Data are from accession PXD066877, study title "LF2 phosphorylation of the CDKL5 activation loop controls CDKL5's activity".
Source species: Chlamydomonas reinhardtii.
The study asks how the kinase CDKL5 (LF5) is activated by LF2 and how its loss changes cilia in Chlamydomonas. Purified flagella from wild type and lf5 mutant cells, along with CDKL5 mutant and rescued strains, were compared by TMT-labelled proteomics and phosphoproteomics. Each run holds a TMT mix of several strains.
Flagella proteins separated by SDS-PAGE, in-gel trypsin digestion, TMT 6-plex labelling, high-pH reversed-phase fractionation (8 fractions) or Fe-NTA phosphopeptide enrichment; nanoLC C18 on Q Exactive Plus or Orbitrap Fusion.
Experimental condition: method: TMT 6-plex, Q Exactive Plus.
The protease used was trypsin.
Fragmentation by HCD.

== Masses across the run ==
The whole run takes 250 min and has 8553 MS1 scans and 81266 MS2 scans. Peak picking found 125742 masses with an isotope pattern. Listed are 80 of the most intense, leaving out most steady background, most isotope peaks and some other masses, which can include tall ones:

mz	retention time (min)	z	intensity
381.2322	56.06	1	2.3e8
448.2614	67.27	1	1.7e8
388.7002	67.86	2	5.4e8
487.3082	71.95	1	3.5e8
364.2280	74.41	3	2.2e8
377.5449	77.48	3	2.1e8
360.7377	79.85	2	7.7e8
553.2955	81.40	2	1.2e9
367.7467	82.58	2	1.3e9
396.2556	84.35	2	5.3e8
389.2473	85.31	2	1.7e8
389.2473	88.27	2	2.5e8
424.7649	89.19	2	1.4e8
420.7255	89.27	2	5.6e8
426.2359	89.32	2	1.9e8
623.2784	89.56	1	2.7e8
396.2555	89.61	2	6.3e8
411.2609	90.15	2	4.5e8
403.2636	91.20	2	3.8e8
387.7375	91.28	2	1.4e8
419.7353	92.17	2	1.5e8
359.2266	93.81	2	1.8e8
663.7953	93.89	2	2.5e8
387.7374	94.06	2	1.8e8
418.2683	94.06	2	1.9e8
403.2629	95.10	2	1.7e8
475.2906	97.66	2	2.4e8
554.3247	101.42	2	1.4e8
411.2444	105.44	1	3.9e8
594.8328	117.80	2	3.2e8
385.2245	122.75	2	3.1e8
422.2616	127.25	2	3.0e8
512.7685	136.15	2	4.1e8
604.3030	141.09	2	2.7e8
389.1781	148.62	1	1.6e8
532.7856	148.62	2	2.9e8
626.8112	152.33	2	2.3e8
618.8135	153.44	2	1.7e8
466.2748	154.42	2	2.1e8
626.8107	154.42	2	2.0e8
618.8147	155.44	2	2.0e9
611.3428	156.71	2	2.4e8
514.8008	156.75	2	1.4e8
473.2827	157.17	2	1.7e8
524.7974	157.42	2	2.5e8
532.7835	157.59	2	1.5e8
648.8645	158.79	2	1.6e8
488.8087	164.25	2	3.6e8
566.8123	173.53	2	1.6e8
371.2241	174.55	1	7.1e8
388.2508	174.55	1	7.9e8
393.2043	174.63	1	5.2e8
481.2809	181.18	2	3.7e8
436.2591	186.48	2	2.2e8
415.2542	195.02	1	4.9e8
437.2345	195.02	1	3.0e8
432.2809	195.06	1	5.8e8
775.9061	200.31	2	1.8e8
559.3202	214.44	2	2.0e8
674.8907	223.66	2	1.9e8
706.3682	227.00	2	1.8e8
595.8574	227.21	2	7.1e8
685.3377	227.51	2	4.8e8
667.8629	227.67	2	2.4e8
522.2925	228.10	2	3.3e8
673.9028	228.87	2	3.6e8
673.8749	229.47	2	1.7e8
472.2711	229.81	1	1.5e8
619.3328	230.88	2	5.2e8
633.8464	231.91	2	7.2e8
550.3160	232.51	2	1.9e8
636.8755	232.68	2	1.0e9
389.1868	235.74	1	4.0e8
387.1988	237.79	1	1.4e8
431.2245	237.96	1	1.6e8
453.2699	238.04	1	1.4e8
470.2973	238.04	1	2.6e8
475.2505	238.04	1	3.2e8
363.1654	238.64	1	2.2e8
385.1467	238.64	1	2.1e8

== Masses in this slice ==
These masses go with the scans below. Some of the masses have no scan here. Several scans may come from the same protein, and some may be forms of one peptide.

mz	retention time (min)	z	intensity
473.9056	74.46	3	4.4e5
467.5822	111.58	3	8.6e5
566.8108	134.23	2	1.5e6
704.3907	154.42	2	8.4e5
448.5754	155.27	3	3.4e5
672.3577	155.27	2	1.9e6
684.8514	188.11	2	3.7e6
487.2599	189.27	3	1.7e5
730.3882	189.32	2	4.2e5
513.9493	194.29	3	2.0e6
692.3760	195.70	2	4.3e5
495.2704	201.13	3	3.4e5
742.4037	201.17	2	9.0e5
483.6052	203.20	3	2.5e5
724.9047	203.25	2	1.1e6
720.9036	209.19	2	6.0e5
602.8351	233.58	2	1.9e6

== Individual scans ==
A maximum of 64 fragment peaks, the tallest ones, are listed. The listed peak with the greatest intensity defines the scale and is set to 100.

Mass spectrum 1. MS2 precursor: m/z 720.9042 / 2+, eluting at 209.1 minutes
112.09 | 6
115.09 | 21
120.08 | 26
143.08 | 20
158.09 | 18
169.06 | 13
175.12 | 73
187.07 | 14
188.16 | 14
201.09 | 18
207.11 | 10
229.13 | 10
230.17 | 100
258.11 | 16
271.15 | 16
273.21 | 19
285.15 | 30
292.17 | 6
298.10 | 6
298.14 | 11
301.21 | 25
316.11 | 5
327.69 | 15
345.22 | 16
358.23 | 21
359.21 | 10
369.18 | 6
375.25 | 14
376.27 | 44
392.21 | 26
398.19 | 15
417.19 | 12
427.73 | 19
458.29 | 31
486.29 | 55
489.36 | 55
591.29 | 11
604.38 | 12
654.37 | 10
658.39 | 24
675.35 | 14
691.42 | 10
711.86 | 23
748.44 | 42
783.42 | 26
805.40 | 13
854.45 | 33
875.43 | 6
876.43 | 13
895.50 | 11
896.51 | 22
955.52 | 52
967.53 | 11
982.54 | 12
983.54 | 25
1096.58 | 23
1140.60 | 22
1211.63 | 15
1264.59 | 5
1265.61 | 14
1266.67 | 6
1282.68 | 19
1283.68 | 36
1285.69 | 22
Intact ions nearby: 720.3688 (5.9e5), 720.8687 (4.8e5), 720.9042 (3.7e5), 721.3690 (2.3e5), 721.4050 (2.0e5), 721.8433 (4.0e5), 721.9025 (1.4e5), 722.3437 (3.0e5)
Peak labels:
y1 +R 175.12
y3 +VA 345.22
y6 +ALE 658.39
y9 +PAE 955.52
y11 +GQ 1140.60
b1 +(tmt)-A 301.21
b2 +G 358.23
b3 +Q 486.29
b5 +PA 654.37
b6 +E 783.42
b7 +A 854.45
b8 +L 967.53
b9 +E 1096.58
y1-17 158.09
y2-17 229.13
a1 273.21
a3 458.29
internal-PAE 298.14
internal-PAEA 369.18
Imm-R-17 112.09
intact tag 230.17
Peptide call: (tmt)-AGQPAEALEVAR
Confidence in the match: 0.99
Source protein: Uncharacterized protein (CHLRE_16g678808v5, A0A2K3CU23)

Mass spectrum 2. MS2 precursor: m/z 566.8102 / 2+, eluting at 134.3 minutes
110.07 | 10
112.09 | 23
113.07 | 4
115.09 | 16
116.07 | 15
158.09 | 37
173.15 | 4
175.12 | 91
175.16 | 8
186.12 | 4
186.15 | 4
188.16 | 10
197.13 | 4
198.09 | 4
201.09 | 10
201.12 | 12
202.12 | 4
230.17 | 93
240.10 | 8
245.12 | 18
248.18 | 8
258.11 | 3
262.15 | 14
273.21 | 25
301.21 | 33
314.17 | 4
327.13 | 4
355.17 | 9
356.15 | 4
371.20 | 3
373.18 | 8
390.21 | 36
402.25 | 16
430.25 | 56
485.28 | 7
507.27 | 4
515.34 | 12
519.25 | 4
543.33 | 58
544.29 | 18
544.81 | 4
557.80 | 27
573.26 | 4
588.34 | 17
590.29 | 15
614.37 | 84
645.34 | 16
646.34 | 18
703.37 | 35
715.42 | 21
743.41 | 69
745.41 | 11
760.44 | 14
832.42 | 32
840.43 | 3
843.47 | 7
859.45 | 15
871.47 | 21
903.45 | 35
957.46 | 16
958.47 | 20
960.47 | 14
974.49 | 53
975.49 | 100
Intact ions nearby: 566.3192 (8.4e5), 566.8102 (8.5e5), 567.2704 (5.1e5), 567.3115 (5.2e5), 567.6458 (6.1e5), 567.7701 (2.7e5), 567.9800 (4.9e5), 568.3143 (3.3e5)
Peak labels:
y1 +R 175.12
y2 +S 262.15
y3 +Q 390.21
y4 +E 519.25
y5 +A 590.29
y6 +L 703.37
y7 +E 832.42
b1 +(tmt)-A 301.21
b2 +E 430.25
b3 +L 543.33
b4 +A 614.37
b5 +E 743.41
b6 +Q 871.47
y1-17 158.09
y2-17 245.12
y3-17 373.18
y5-17 573.26
a1 273.21
a2 402.25
a3 515.34
a5 715.42
a6 843.47
precursor-18^2 557.80
internal-AE 201.09
internal-EQ-18 240.10
internal-EQ 258.11
internal-ELA 314.17
Imm-R-17 112.09
intact tag 230.17
Peptide call: (tmt)-AELAEQSR
Confidence in the match: 0.99
Source protein: Uncharacterized protein (CHLRE_10g430650v5, A0A2K3D9U7)

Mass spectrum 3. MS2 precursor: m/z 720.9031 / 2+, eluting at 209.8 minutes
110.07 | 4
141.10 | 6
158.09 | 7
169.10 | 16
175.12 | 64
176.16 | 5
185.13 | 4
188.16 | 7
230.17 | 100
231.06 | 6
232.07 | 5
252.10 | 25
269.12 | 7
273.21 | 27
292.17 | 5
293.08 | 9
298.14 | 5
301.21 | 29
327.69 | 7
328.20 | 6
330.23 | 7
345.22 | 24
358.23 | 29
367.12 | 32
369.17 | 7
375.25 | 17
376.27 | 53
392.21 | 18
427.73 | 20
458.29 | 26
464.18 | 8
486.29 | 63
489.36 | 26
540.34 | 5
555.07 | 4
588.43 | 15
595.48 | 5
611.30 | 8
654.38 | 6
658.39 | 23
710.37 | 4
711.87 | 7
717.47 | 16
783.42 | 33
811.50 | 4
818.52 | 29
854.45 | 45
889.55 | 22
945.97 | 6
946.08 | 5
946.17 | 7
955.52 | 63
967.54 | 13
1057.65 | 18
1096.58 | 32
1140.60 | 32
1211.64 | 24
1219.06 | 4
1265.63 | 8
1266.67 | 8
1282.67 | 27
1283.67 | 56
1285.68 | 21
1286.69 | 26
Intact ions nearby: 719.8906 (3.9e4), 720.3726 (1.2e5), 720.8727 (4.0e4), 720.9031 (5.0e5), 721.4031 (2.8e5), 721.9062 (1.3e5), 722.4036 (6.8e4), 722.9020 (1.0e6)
Same precursor as scan 1. The peaks in common include that scan's b7, b8, b9, y1, y3, y6, y9 and y11.
Peak labels:
y1 +R 175.12
y3 +VA 345.22
y6 +ALE 658.39
y9 +PAE 955.52
y11 +GQ 1140.60
b1 +(tmt)-A 301.21
b2 +G 358.23
b3 +Q 486.29
b5 +PA 654.38
b6 +E 783.42
b7 +A 854.45
b8 +L 967.54
b9 +E 1096.58
b11 +VA 1266.67
y1-17 158.09
y3-17 328.20
a1 273.21
a2 330.23
a3 458.29
internal-PA-28 141.10
internal-PA 169.10
internal-AL 185.13
internal-PAE 298.14
internal-PAEA 369.17
internal-PAEALE 611.30
intact tag 230.17
Peptide call: (tmt)-AGQPAEALEVAR
Confidence in the match: 0.99
Source protein: Uncharacterized protein (CHLRE_16g678808v5, A0A2K3CU23)

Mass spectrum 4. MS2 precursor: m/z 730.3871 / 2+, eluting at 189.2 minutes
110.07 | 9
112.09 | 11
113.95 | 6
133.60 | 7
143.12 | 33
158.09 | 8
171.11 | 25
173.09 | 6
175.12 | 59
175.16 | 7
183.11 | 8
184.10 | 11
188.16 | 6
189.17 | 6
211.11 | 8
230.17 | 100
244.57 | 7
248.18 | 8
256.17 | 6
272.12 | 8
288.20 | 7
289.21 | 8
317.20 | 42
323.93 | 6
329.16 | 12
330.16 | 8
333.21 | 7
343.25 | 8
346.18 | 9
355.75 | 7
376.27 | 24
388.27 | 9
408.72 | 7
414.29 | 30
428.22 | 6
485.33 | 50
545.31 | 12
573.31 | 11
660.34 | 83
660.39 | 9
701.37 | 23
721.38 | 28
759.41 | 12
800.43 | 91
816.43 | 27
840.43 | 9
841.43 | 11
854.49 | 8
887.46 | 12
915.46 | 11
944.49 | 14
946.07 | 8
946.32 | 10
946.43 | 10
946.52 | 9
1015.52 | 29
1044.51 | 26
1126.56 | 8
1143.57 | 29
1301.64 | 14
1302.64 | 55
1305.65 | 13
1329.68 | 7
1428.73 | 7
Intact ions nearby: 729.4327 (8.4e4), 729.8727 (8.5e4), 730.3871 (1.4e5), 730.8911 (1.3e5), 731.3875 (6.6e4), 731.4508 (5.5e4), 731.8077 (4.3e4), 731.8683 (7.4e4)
Peak labels:
y1 +R 175.12
y4 +GGG 346.18
y7 +GAV 573.31
y9 +GA 701.37
y10 +V 800.43
y11 +D 915.46
y12 +E 1044.51
y13 +V 1143.57
b1 +(tmt)-S 317.20
b3 +VE 545.31
b4 +D 660.34
b5 +V 759.41
b6 +G 816.43
b7 +A 887.46
b8 +G 944.49
b9 +A 1015.52
y1-17 158.09
y4-17 329.16
y5-17 428.22
a1 289.21
a2 388.27
precursor-18^2 721.38
internal-AV-28 143.12
internal-AV 171.11
internal-DVG 272.12
Imm-R-17 112.09
intact tag 230.17
Peptide call: (tmt)-SVEDVGAGAVGGGR
Confidence in the match: 0.99
Source protein: Uncharacterized protein (CHLRE_16g678808v5, A0A2K3CU23)

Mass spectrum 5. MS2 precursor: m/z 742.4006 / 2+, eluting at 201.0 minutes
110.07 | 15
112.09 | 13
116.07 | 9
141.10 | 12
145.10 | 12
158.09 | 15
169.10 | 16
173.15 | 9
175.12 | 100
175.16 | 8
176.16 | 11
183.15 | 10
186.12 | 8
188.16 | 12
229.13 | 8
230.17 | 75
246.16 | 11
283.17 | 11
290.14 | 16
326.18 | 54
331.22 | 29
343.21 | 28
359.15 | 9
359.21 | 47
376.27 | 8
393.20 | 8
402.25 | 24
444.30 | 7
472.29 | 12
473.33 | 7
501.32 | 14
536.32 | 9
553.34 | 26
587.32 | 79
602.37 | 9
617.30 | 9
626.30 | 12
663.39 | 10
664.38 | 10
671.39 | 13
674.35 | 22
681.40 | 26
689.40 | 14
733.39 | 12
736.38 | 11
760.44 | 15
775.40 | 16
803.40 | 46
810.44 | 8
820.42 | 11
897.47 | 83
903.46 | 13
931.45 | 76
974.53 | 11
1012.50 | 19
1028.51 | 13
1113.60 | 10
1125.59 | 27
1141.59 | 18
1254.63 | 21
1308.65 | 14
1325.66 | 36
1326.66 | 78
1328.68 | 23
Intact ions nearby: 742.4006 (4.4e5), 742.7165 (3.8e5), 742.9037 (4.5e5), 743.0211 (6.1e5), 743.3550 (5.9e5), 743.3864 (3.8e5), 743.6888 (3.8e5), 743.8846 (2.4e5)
Peak labels:
y1 +R 175.12
y2 +A 246.16
y3 +P 343.21
y5 +PL 553.34
y6 +Q 681.40
y7 +E 810.44
y8 +S 897.47
y9 +D 1012.50
y10 +L 1125.59
b1 +(tmt)-E 359.21
b2 +L 472.29
b3 +D 587.32
b4 +S 674.35
b5 +E 803.40
b6 +Q 931.45
b7 +P 1028.51
b8 +L 1141.59
y1-17 158.09
y2-17 229.13
y3-17 326.18
y5-17 536.32
y6-17 664.38
a1 331.22
a2 444.30
a5 775.40
a6 903.46
a8 1113.60
precursor-18^2 733.39
internal-PA-28 141.10
internal-PA 169.10
Imm-R-17 112.09
intact tag 230.17
Peptide call: (tmt)-ELDSEQPLPAR
Confidence in the match: 0.99
Source protein: pantothenate kinase (CHLRE_13g591400v5, A0A2K3D138)

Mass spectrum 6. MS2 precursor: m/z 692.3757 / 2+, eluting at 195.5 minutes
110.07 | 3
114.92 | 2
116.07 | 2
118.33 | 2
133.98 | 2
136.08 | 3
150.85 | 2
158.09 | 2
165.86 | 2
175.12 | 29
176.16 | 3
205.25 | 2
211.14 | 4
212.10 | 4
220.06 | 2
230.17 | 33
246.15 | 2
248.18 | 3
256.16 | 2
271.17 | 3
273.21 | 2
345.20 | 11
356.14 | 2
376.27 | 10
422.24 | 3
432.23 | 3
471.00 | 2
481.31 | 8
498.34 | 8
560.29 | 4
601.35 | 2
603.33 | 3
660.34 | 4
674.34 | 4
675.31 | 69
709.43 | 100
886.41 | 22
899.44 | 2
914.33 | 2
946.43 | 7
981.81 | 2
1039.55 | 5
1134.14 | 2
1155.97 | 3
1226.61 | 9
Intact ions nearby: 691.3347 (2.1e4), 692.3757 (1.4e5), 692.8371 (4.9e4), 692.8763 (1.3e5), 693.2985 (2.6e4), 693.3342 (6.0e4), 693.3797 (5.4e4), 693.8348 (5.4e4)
Peak labels:
y1 +R 175.12
y4 +PLI 498.34
y6 +PN 709.43
y9 +SQD 1039.55
b1 +(tmt)-D 345.20
b2 +S 432.23
b3 +Q 560.29
b4 +D 675.31
b6 +PN 886.41
y1-17 158.09
y2-17 271.17
y4-17 481.31
internal-PL 211.14
internal-PN 212.10
internal-PNPL 422.24
intact tag 230.17
Peptide call: (tmt)-DSQDPNPLIR
Confidence in the match: 0.98
Source protein: Beta-adaptin appendage C-terminal subdomain domain-containing protein (CHLRE_11g478156v5, A0A2K3D8H2)

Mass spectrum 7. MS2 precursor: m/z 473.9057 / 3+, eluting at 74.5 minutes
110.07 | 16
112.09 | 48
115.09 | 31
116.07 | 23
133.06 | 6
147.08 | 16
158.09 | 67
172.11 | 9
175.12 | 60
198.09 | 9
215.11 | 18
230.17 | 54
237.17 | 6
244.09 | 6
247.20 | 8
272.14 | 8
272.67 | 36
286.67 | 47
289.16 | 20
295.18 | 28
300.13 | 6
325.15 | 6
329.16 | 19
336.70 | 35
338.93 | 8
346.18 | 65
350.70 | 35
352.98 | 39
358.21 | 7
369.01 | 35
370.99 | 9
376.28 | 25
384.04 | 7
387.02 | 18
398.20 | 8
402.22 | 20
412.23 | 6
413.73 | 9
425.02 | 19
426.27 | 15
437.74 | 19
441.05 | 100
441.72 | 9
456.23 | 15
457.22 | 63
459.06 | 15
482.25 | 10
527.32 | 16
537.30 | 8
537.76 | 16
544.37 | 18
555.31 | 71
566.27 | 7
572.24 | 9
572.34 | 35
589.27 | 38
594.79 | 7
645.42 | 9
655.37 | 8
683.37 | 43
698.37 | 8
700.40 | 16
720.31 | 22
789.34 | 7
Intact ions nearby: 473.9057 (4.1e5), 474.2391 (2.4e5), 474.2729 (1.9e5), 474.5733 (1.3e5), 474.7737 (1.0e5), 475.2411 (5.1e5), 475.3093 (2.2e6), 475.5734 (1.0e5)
Peak labels:
y1 +R 175.12
y3 +GG 289.16
y4 +G 346.18
y6 +DQ 589.27
y7 +M 720.31
b3 +(tmt)-RGE 572.34
b3^2 286.67
b4 +Q 700.40
b4^2 350.70
b7^2 +MDQ 537.76
b8^2 +G 566.27
b9^2 +G 594.79
y1-17 158.09
y2-17 215.11
y3-17 272.14
y4-17 329.16
y5-17 457.22
y6-17 572.24
b2-17 426.27
b3-17 555.31
b4-17 683.37
internal-DQ 244.09
internal-QGGG 300.13
Imm-R-17 112.09
intact tag 230.17
Peptide call: (tmt)-RGEQMDQGGGR
Confidence in the match: 0.99
Source protein: Uncharacterized protein (CHLRE_10g430650v5, A0A2K3D9U7)

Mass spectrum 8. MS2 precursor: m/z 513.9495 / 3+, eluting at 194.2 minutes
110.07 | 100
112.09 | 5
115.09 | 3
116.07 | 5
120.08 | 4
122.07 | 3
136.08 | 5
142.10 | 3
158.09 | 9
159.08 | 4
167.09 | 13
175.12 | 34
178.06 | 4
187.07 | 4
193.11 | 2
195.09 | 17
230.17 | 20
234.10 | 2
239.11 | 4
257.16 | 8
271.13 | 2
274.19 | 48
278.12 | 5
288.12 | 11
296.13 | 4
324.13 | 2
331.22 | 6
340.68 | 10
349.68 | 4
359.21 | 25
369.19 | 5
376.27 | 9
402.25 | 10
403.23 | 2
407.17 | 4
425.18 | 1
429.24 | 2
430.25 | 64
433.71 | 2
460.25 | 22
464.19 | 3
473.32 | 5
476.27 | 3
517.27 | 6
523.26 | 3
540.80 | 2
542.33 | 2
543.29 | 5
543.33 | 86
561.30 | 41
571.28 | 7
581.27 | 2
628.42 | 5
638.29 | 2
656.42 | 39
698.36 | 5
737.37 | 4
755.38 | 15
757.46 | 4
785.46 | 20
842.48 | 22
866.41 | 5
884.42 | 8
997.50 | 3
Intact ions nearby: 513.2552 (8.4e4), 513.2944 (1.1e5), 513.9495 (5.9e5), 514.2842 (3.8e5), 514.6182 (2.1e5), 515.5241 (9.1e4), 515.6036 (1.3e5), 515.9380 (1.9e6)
Peak labels:
y1 +R 175.12
y2 +V 274.19
y3 +E 403.23
y4 +G 460.25
y5 +T 561.30
y6 +H 698.36
y6^2 349.68
y7 +G 755.38
y8 +E 884.42
y9 +L 997.50
b1 +(tmt)-E 359.21
b2 +A 430.25
b3 +L 543.33
b4 +L 656.42
b5 +E 785.46
b6 +G 842.48
b8^2 +HT 540.80
y1-17 158.09
y2-17 257.16
y5-18 543.29
y6-18^2 340.68
y7-18 737.37
y7-18^2 369.19
y8-18 866.41
y8-18^2 433.71
a1 331.22
a2 402.25
a4 628.42
a5 757.46
internal-TG 159.08
internal-GH-28 167.09
internal-EG 187.07
internal-GH 195.09
internal-HT 239.11
internal-GHT-18 278.12
internal-TGE 288.12
internal-GHT 296.13
internal-EGH 324.13
internal-EGHT 425.18
Imm-H 110.07
Imm-R-17 112.09
intact tag 230.17
Peptide call: (tmt)-EALLEGHTGEVR
Confidence in the match: 0.99
Source protein: Uncharacterized protein (CHLRE_16g678808v5, A0A2K3CU23)

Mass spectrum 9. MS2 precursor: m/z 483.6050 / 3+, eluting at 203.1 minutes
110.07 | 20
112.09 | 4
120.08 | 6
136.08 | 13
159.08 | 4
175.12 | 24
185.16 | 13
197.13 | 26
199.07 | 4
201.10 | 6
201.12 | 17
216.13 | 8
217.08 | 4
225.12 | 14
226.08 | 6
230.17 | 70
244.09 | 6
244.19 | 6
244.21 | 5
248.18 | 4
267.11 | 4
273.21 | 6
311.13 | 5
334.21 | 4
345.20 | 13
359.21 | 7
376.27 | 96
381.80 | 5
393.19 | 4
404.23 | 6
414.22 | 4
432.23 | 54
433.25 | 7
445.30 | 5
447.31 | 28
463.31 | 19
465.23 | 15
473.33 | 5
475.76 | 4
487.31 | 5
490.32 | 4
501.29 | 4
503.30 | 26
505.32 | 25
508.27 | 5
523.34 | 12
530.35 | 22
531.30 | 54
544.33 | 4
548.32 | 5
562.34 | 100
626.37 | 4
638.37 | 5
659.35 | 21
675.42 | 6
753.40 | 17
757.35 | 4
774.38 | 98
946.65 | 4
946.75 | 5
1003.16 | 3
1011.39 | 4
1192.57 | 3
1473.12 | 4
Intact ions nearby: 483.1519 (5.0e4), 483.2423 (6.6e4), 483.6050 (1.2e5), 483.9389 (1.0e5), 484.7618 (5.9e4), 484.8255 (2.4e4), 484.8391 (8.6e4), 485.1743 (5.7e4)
Peak labels:
y1 +K(tmt) 376.27
y2 +E 505.32
y3 +G 562.34
y4 +I 675.42
b1 +(tmt)-D 345.20
b2 +S 432.23
b3 +V 531.30
b4 +Q 659.35
b5 +D 774.38
y2-18 487.31
y3-18 544.33
b2-18 414.22
b5-17 757.35
a2 404.23
a3 503.30
internal-QD 244.09
intact tag 230.17
Peptide call: (tmt)-DSVQDIGEK(tmt)
Confidence in the match: 0.99
Source protein: Uncharacterized protein (CHLRE_16g678808v5, A0A2K3CU23)

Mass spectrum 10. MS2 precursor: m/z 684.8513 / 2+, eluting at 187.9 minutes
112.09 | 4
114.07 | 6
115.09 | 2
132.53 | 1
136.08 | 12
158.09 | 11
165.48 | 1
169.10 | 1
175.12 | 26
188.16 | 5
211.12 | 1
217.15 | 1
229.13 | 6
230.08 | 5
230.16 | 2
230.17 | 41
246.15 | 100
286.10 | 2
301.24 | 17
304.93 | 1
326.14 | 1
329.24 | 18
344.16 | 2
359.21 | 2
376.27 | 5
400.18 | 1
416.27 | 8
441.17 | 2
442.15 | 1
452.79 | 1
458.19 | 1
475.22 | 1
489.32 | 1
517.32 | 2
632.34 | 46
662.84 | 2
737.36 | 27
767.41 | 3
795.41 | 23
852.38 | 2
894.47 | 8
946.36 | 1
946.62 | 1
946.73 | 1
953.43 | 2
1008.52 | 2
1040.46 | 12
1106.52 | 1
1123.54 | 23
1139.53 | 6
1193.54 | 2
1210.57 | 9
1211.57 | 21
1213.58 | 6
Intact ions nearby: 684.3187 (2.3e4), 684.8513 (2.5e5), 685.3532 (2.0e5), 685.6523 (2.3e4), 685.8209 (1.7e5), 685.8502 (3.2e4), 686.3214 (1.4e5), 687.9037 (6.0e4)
Peak labels:
y1 +R 175.12
y2 +A 246.15
y4 +ND 475.22
y6 +YV 737.36
y7 +D 852.38
y8 +T 953.43
y9 +S 1040.46
b1 +(tmt)-V 329.24
b2 +S 416.27
b3 +T 517.32
b4 +D 632.34
b5 +Y 795.41
b6 +V 894.47
b7 +N 1008.52
b8 +D 1123.54
y1-17 158.09
y2-17 229.13
y3-17 344.16
y4-17 458.19
b8-17 1106.52
a1 301.24
a3 489.32
a5 767.41
internal-ND 230.08
internal-VNDA 400.18
Imm-R-17 112.09
Imm-Y 136.08
intact tag 230.17
Peptide call: (tmt)-VSTDYVNDAR
Confidence in the match: 0.99
Source protein: glyceraldehyde-3-phosphate dehydrogenase (NADP(+)) (phosphorylating) (CHLRE_07g354200v5, A8JFT3)

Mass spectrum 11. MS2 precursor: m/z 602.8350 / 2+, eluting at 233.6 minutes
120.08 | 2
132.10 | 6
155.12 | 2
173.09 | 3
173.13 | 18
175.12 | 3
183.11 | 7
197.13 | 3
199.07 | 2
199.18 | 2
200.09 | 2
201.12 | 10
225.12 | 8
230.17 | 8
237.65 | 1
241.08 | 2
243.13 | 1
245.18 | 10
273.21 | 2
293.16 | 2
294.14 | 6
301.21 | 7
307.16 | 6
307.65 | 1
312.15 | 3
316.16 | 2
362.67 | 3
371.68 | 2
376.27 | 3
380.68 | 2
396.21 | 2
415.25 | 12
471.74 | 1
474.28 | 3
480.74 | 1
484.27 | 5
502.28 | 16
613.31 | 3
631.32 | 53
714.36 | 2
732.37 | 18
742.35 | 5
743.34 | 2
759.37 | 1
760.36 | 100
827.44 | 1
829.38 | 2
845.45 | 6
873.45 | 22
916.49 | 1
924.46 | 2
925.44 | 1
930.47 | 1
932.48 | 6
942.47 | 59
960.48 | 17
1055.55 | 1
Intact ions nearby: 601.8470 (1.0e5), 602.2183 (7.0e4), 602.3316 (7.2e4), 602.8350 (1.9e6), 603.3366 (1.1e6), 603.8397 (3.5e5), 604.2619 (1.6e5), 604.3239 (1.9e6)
Peak labels:
y1 +I 132.10
y2 +L 245.18
b1 +(tmt)-A 301.21
b2 +N 415.25
b3 +S 502.28
b4 +E 631.32
b5 +E 760.36
b6 +L 873.45
b7 +S 960.48
b3-18 484.27
b4-18 613.31
b5-18 742.35
b5-17 743.34
b7-18 942.47
b8-18 1055.55
a1 273.21
a3 474.28
a5 732.37
a6 845.45
a7 932.48
internal-LS-28 173.13
internal-LS-18 183.11
internal-LS 201.12
internal-EL-18 225.12
internal-EL 243.13
intact tag 230.17
Peptide call: (tmt)-ANSEELSLI
Confidence in the match: 0.99
Source protein: Soluble inorganic pyrophosphatase 1, chloroplastic (ppa1, Q93Y52)

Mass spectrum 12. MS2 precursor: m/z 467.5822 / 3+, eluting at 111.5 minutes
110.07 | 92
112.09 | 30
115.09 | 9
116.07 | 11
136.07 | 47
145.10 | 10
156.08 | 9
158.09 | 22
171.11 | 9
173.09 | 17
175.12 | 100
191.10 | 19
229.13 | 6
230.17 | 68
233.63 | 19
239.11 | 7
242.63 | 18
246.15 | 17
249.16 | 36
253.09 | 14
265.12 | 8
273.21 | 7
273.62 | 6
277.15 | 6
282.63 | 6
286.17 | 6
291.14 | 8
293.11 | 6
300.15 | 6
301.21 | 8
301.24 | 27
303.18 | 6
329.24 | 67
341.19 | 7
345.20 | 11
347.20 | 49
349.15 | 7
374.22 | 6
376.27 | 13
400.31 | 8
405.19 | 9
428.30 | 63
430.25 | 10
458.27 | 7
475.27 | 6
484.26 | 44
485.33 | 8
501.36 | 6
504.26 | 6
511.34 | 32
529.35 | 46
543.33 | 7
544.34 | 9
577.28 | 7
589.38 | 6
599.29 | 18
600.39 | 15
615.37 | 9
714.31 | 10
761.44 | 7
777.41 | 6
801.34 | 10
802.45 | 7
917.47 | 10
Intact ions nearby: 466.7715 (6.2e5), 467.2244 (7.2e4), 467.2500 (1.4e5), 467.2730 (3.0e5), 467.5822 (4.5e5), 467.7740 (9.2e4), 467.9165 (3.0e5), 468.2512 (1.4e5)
Peak labels:
y1 +R 175.12
y2 +A 246.15
y3 +T 347.20
y4 +H 484.26
y4^2 242.63
y5 +D 599.29
y5^2 300.15
y6 +D 714.31
y7 +S 801.34
b1 +(tmt)-V 329.24
b2 +V 428.30
b3 +T 529.35
b4 +A 600.39
b6 +SD 802.45
b7 +D 917.47
y1-17 158.09
y2-17 229.13
y4-18^2 233.63
y5-18^2 291.14
y6-17^2 349.15
b3-18 511.34
a1 301.24
a2 400.31
a3 501.36
internal-TA-28 145.10
internal-TA 173.09
internal-HT 239.11
internal-DH 253.09
Imm-H 110.07
Imm-R-17 112.09
intact tag 230.17
Peptide call: (tmt)-VVTASDDHTAR
Confidence in the match: 0.99
Source protein: Uncharacterized protein (CHLRE_16g678808v5, A0A2K3CU23)

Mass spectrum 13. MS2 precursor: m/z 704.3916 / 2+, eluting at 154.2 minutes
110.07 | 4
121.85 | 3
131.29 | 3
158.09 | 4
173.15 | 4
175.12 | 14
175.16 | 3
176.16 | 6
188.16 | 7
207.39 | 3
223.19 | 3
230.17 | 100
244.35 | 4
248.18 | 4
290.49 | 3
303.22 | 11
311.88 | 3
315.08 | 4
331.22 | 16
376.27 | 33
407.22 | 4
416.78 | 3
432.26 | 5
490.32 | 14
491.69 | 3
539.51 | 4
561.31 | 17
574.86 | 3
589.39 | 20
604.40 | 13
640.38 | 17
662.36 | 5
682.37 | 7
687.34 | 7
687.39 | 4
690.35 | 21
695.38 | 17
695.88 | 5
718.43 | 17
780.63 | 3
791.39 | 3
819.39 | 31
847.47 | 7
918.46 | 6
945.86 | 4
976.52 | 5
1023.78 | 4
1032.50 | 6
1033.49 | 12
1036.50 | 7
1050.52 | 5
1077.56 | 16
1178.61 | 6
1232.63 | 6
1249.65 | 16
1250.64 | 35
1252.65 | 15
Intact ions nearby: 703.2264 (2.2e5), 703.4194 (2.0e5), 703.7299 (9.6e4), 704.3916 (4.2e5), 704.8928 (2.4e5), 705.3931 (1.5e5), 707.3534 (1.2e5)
Peak labels:
y1 +K(tmt) 376.27
y2 +N 490.32
y3 +V 589.39
y4 +E 718.43
y5 +E 847.47
y6 +E 976.52
y7 +T 1077.56
b1 +(tmt)-T 331.22
b2 +T 432.26
b3 +E 561.31
b4 +E 690.35
b5 +E 819.39
b6 +V 918.46
b7 +N 1032.50
a1 303.22
a4 662.36
a5 791.39
precursor-18^2 695.38
precursor-17^2 695.88
intact tag 230.17
Peptide call: (tmt)-TTEEEVNK(tmt)
Confidence in the match: 0.99
Source protein: glyceraldehyde-3-phosphate dehydrogenase (NADP(+)) (phosphorylating) (CHLRE_07g354200v5, A8JFT3)

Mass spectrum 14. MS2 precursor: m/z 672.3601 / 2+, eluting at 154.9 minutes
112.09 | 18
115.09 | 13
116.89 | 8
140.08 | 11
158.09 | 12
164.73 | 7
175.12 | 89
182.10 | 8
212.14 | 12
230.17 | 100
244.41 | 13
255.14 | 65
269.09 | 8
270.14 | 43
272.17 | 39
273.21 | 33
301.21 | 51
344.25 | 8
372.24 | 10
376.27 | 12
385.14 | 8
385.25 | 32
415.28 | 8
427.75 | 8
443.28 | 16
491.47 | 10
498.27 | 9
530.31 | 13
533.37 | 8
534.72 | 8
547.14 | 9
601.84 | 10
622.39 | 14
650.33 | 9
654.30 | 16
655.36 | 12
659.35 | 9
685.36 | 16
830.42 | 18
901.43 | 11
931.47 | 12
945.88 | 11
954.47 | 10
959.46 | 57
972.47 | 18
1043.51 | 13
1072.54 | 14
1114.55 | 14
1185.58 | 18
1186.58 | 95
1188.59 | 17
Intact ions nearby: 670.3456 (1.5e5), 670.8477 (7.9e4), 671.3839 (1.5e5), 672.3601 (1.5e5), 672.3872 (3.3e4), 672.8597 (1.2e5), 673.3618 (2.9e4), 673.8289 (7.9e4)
Peak labels:
y1 +R 175.12
y2 +P 272.17
y3 +L 385.25
y7 685.36
y9 +SE 901.43
y10 +A 972.47
y11 +A 1043.51
b1 +(tmt)-A 301.21
b2 +A 372.24
b3 +A 443.28
b4 +S 530.31
b5 +E 659.35
b8 +GGG 830.42
b9 +E 959.46
b10 +L 1072.54
y1-17 158.09
y2-17 255.14
a1 273.21
a2 344.25
a3 415.28
a9 931.47
Imm-R-17 112.09
intact tag 230.17
Peptide call: (tmt)-AAASEGGGELPR
Confidence in the match: 0.99
Source protein: pantothenate kinase (CHLRE_13g591400v5, A0A2K3D138)

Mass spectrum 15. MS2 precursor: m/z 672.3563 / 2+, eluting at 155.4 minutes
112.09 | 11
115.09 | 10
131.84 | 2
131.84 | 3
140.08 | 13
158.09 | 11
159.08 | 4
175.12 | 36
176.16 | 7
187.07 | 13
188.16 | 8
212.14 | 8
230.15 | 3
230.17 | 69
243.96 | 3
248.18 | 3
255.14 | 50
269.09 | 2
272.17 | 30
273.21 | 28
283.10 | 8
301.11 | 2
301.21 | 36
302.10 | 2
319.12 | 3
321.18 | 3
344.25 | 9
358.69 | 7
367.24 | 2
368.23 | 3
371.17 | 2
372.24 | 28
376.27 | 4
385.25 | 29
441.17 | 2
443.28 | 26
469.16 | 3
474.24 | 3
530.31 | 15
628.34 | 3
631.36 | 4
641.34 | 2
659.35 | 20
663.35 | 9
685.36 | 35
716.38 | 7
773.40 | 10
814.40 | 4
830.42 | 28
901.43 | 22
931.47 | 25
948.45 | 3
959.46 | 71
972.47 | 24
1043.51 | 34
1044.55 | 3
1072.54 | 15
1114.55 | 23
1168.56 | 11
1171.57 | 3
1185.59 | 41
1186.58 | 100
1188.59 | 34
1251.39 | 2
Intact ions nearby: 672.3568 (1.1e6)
The same precursor as scan 14. Shared peaks include that scan's b10, y1, y2, y3, y7, y9, y10 and y11.
Peak labels:
y1 +R 175.12
y2 +P 272.17
y3 +L 385.25
y6 +GGE 628.34
y7 +G 685.36
y8 +E 814.40
y9 +S 901.43
y10 +A 972.47
y11 +A 1043.51
b1 +(tmt)-A 301.21
b2 +A 372.24
b3 +A 443.28
b4 +S 530.31
b5 +E 659.35
b6 +G 716.38
b7 +G 773.40
b8 +G 830.42
b9 +E 959.46
b10 +L 1072.54
y1-17 158.09
y2-17 255.14
y3-18 367.24
y3-17 368.23
b5-18 641.34
a1 273.21
a2 344.25
a5 631.36
a9 931.47
a10 1044.55
precursor-18^2 663.35
internal-AS 159.08
internal-EG 187.07
internal-EGGG 301.11
Imm-R-17 112.09
intact tag 230.17
Peptide call: (tmt)-AAASEGGGELPR
Confidence in the match: 0.99
Source protein: pantothenate kinase (CHLRE_13g591400v5, A0A2K3D138)

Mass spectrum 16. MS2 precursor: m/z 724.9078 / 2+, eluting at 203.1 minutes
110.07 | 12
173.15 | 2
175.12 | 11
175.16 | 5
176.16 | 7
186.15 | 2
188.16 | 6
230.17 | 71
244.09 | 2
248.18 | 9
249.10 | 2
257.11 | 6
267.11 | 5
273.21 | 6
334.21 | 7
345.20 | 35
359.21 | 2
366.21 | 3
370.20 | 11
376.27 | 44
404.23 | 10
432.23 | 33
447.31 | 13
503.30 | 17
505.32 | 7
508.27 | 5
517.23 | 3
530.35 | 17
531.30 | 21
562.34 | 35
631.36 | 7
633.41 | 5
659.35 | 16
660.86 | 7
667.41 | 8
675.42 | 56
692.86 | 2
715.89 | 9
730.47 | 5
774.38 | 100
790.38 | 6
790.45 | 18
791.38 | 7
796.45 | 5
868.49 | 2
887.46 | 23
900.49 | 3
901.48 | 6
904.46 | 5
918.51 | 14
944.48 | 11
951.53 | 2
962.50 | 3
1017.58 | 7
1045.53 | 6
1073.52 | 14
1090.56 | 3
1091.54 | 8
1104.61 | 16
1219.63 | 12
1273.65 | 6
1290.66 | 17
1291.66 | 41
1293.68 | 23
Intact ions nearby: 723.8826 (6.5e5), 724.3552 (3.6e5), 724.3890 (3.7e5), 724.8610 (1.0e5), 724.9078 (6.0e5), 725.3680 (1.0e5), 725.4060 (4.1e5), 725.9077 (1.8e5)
Same neutral mass as scan 9, in a different charge state and at about the same time. The peaks in common include that scan's b2, b3, b4, b5, y1, y2, y3 and y4.
Peak labels:
y1 +K(tmt) 376.27
y2 +E 505.32
y3 +G 562.34
y4 +I 675.42
y5 +D 790.45
y6 +Q 918.51
y7 +V 1017.58
y8 +S 1104.61
b1 +(tmt)-D 345.20
b2 +S 432.23
b3 +V 531.30
b4 +Q 659.35
b5 +D 774.38
b6 +I 887.46
b7 +G 944.48
b8 +E 1073.52
y6-18 900.49
y6-17 901.48
a2 404.23
a3 503.30
a4 631.36
a8 1045.53
precursor-18^2 715.89
internal-QD 244.09
intact tag 230.17
Peptide call: (tmt)-DSVQDIGEK(tmt)
Confidence in the match: 0.90
Source protein: Uncharacterized protein (CHLRE_16g678808v5, A0A2K3CU23)

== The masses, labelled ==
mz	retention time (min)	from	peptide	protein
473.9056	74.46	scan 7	(tmt)-RGEQMDQGGGR	Uncharacterized protein (A0A2K3D9U7)
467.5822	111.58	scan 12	(tmt)-VVTASDDHTAR	Uncharacterized protein (A0A2K3CU23)
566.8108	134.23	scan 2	(tmt)-AELAEQSR	Uncharacterized protein (A0A2K3D9U7)
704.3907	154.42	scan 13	(tmt)-TTEEEVNK(tmt)	glyceraldehyde-3-phosphate dehydrogenase (NADP(+)) (phosphorylating) (A8JFT3)
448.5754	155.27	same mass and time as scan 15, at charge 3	(tmt)-AAASEGGGELPR	pantothenate kinase (A0A2K3D138)
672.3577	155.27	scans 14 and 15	(tmt)-AAASEGGGELPR	pantothenate kinase (A0A2K3D138)
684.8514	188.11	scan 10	(tmt)-VSTDYVNDAR	glyceraldehyde-3-phosphate dehydrogenase (NADP(+)) (phosphorylating) (A8JFT3)
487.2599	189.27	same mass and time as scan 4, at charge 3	(tmt)-SVEDVGAGAVGGGR	Uncharacterized protein (A0A2K3CU23)
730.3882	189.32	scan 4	(tmt)-SVEDVGAGAVGGGR	Uncharacterized protein (A0A2K3CU23)
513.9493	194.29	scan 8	(tmt)-EALLEGHTGEVR	Uncharacterized protein (A0A2K3CU23)
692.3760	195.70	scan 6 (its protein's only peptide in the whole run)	(tmt)-DSQDPNPLIR	Beta-adaptin appendage C-terminal subdomain domain-containing protein (A0A2K3D8H2) (rests on one peptide)
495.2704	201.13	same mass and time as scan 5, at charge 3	(tmt)-ELDSEQPLPAR	pantothenate kinase (A0A2K3D138)
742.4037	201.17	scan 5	(tmt)-ELDSEQPLPAR	pantothenate kinase (A0A2K3D138)
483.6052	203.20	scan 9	(tmt)-DSVQDIGEK(tmt)	Uncharacterized protein (A0A2K3CU23)
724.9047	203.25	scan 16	(tmt)-DSVQDIGEK(tmt)	Uncharacterized protein (A0A2K3CU23)
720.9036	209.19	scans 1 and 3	(tmt)-AGQPAEALEVAR	Uncharacterized protein (A0A2K3CU23)
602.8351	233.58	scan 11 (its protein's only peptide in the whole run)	(tmt)-ANSEELSLI	ppa1 (rests on one peptide)

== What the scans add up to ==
- Scans 1, 3, 4, 8, 9, 12 and 16: 5 peptides of Uncharacterized protein (CHLRE_16g678808v5, A0A2K3CU23). These scans cover residues 51-59, 167-180, 263-274, 601-611 and 797-808 of its 1380 residues.
- Scans 2 and 7: 2 peptides of Uncharacterized protein (CHLRE_10g430650v5, A0A2K3D9U7). These scans cover residues 4-11 and 54-64 of its 588 residues.
- Scans 5, 14 and 15: 2 peptides of pantothenate kinase (CHLRE_13g591400v5, A0A2K3D138). These scans cover residues 667-678 and 748-758 of its 1186 residues.
- Scans 10 and 13: 2 peptides of glyceraldehyde-3-phosphate dehydrogenase (NADP(+)) (phosphorylating) (CHLRE_07g354200v5, A8JFT3). These scans cover residues 265-272 and 294-303 of its 347 residues.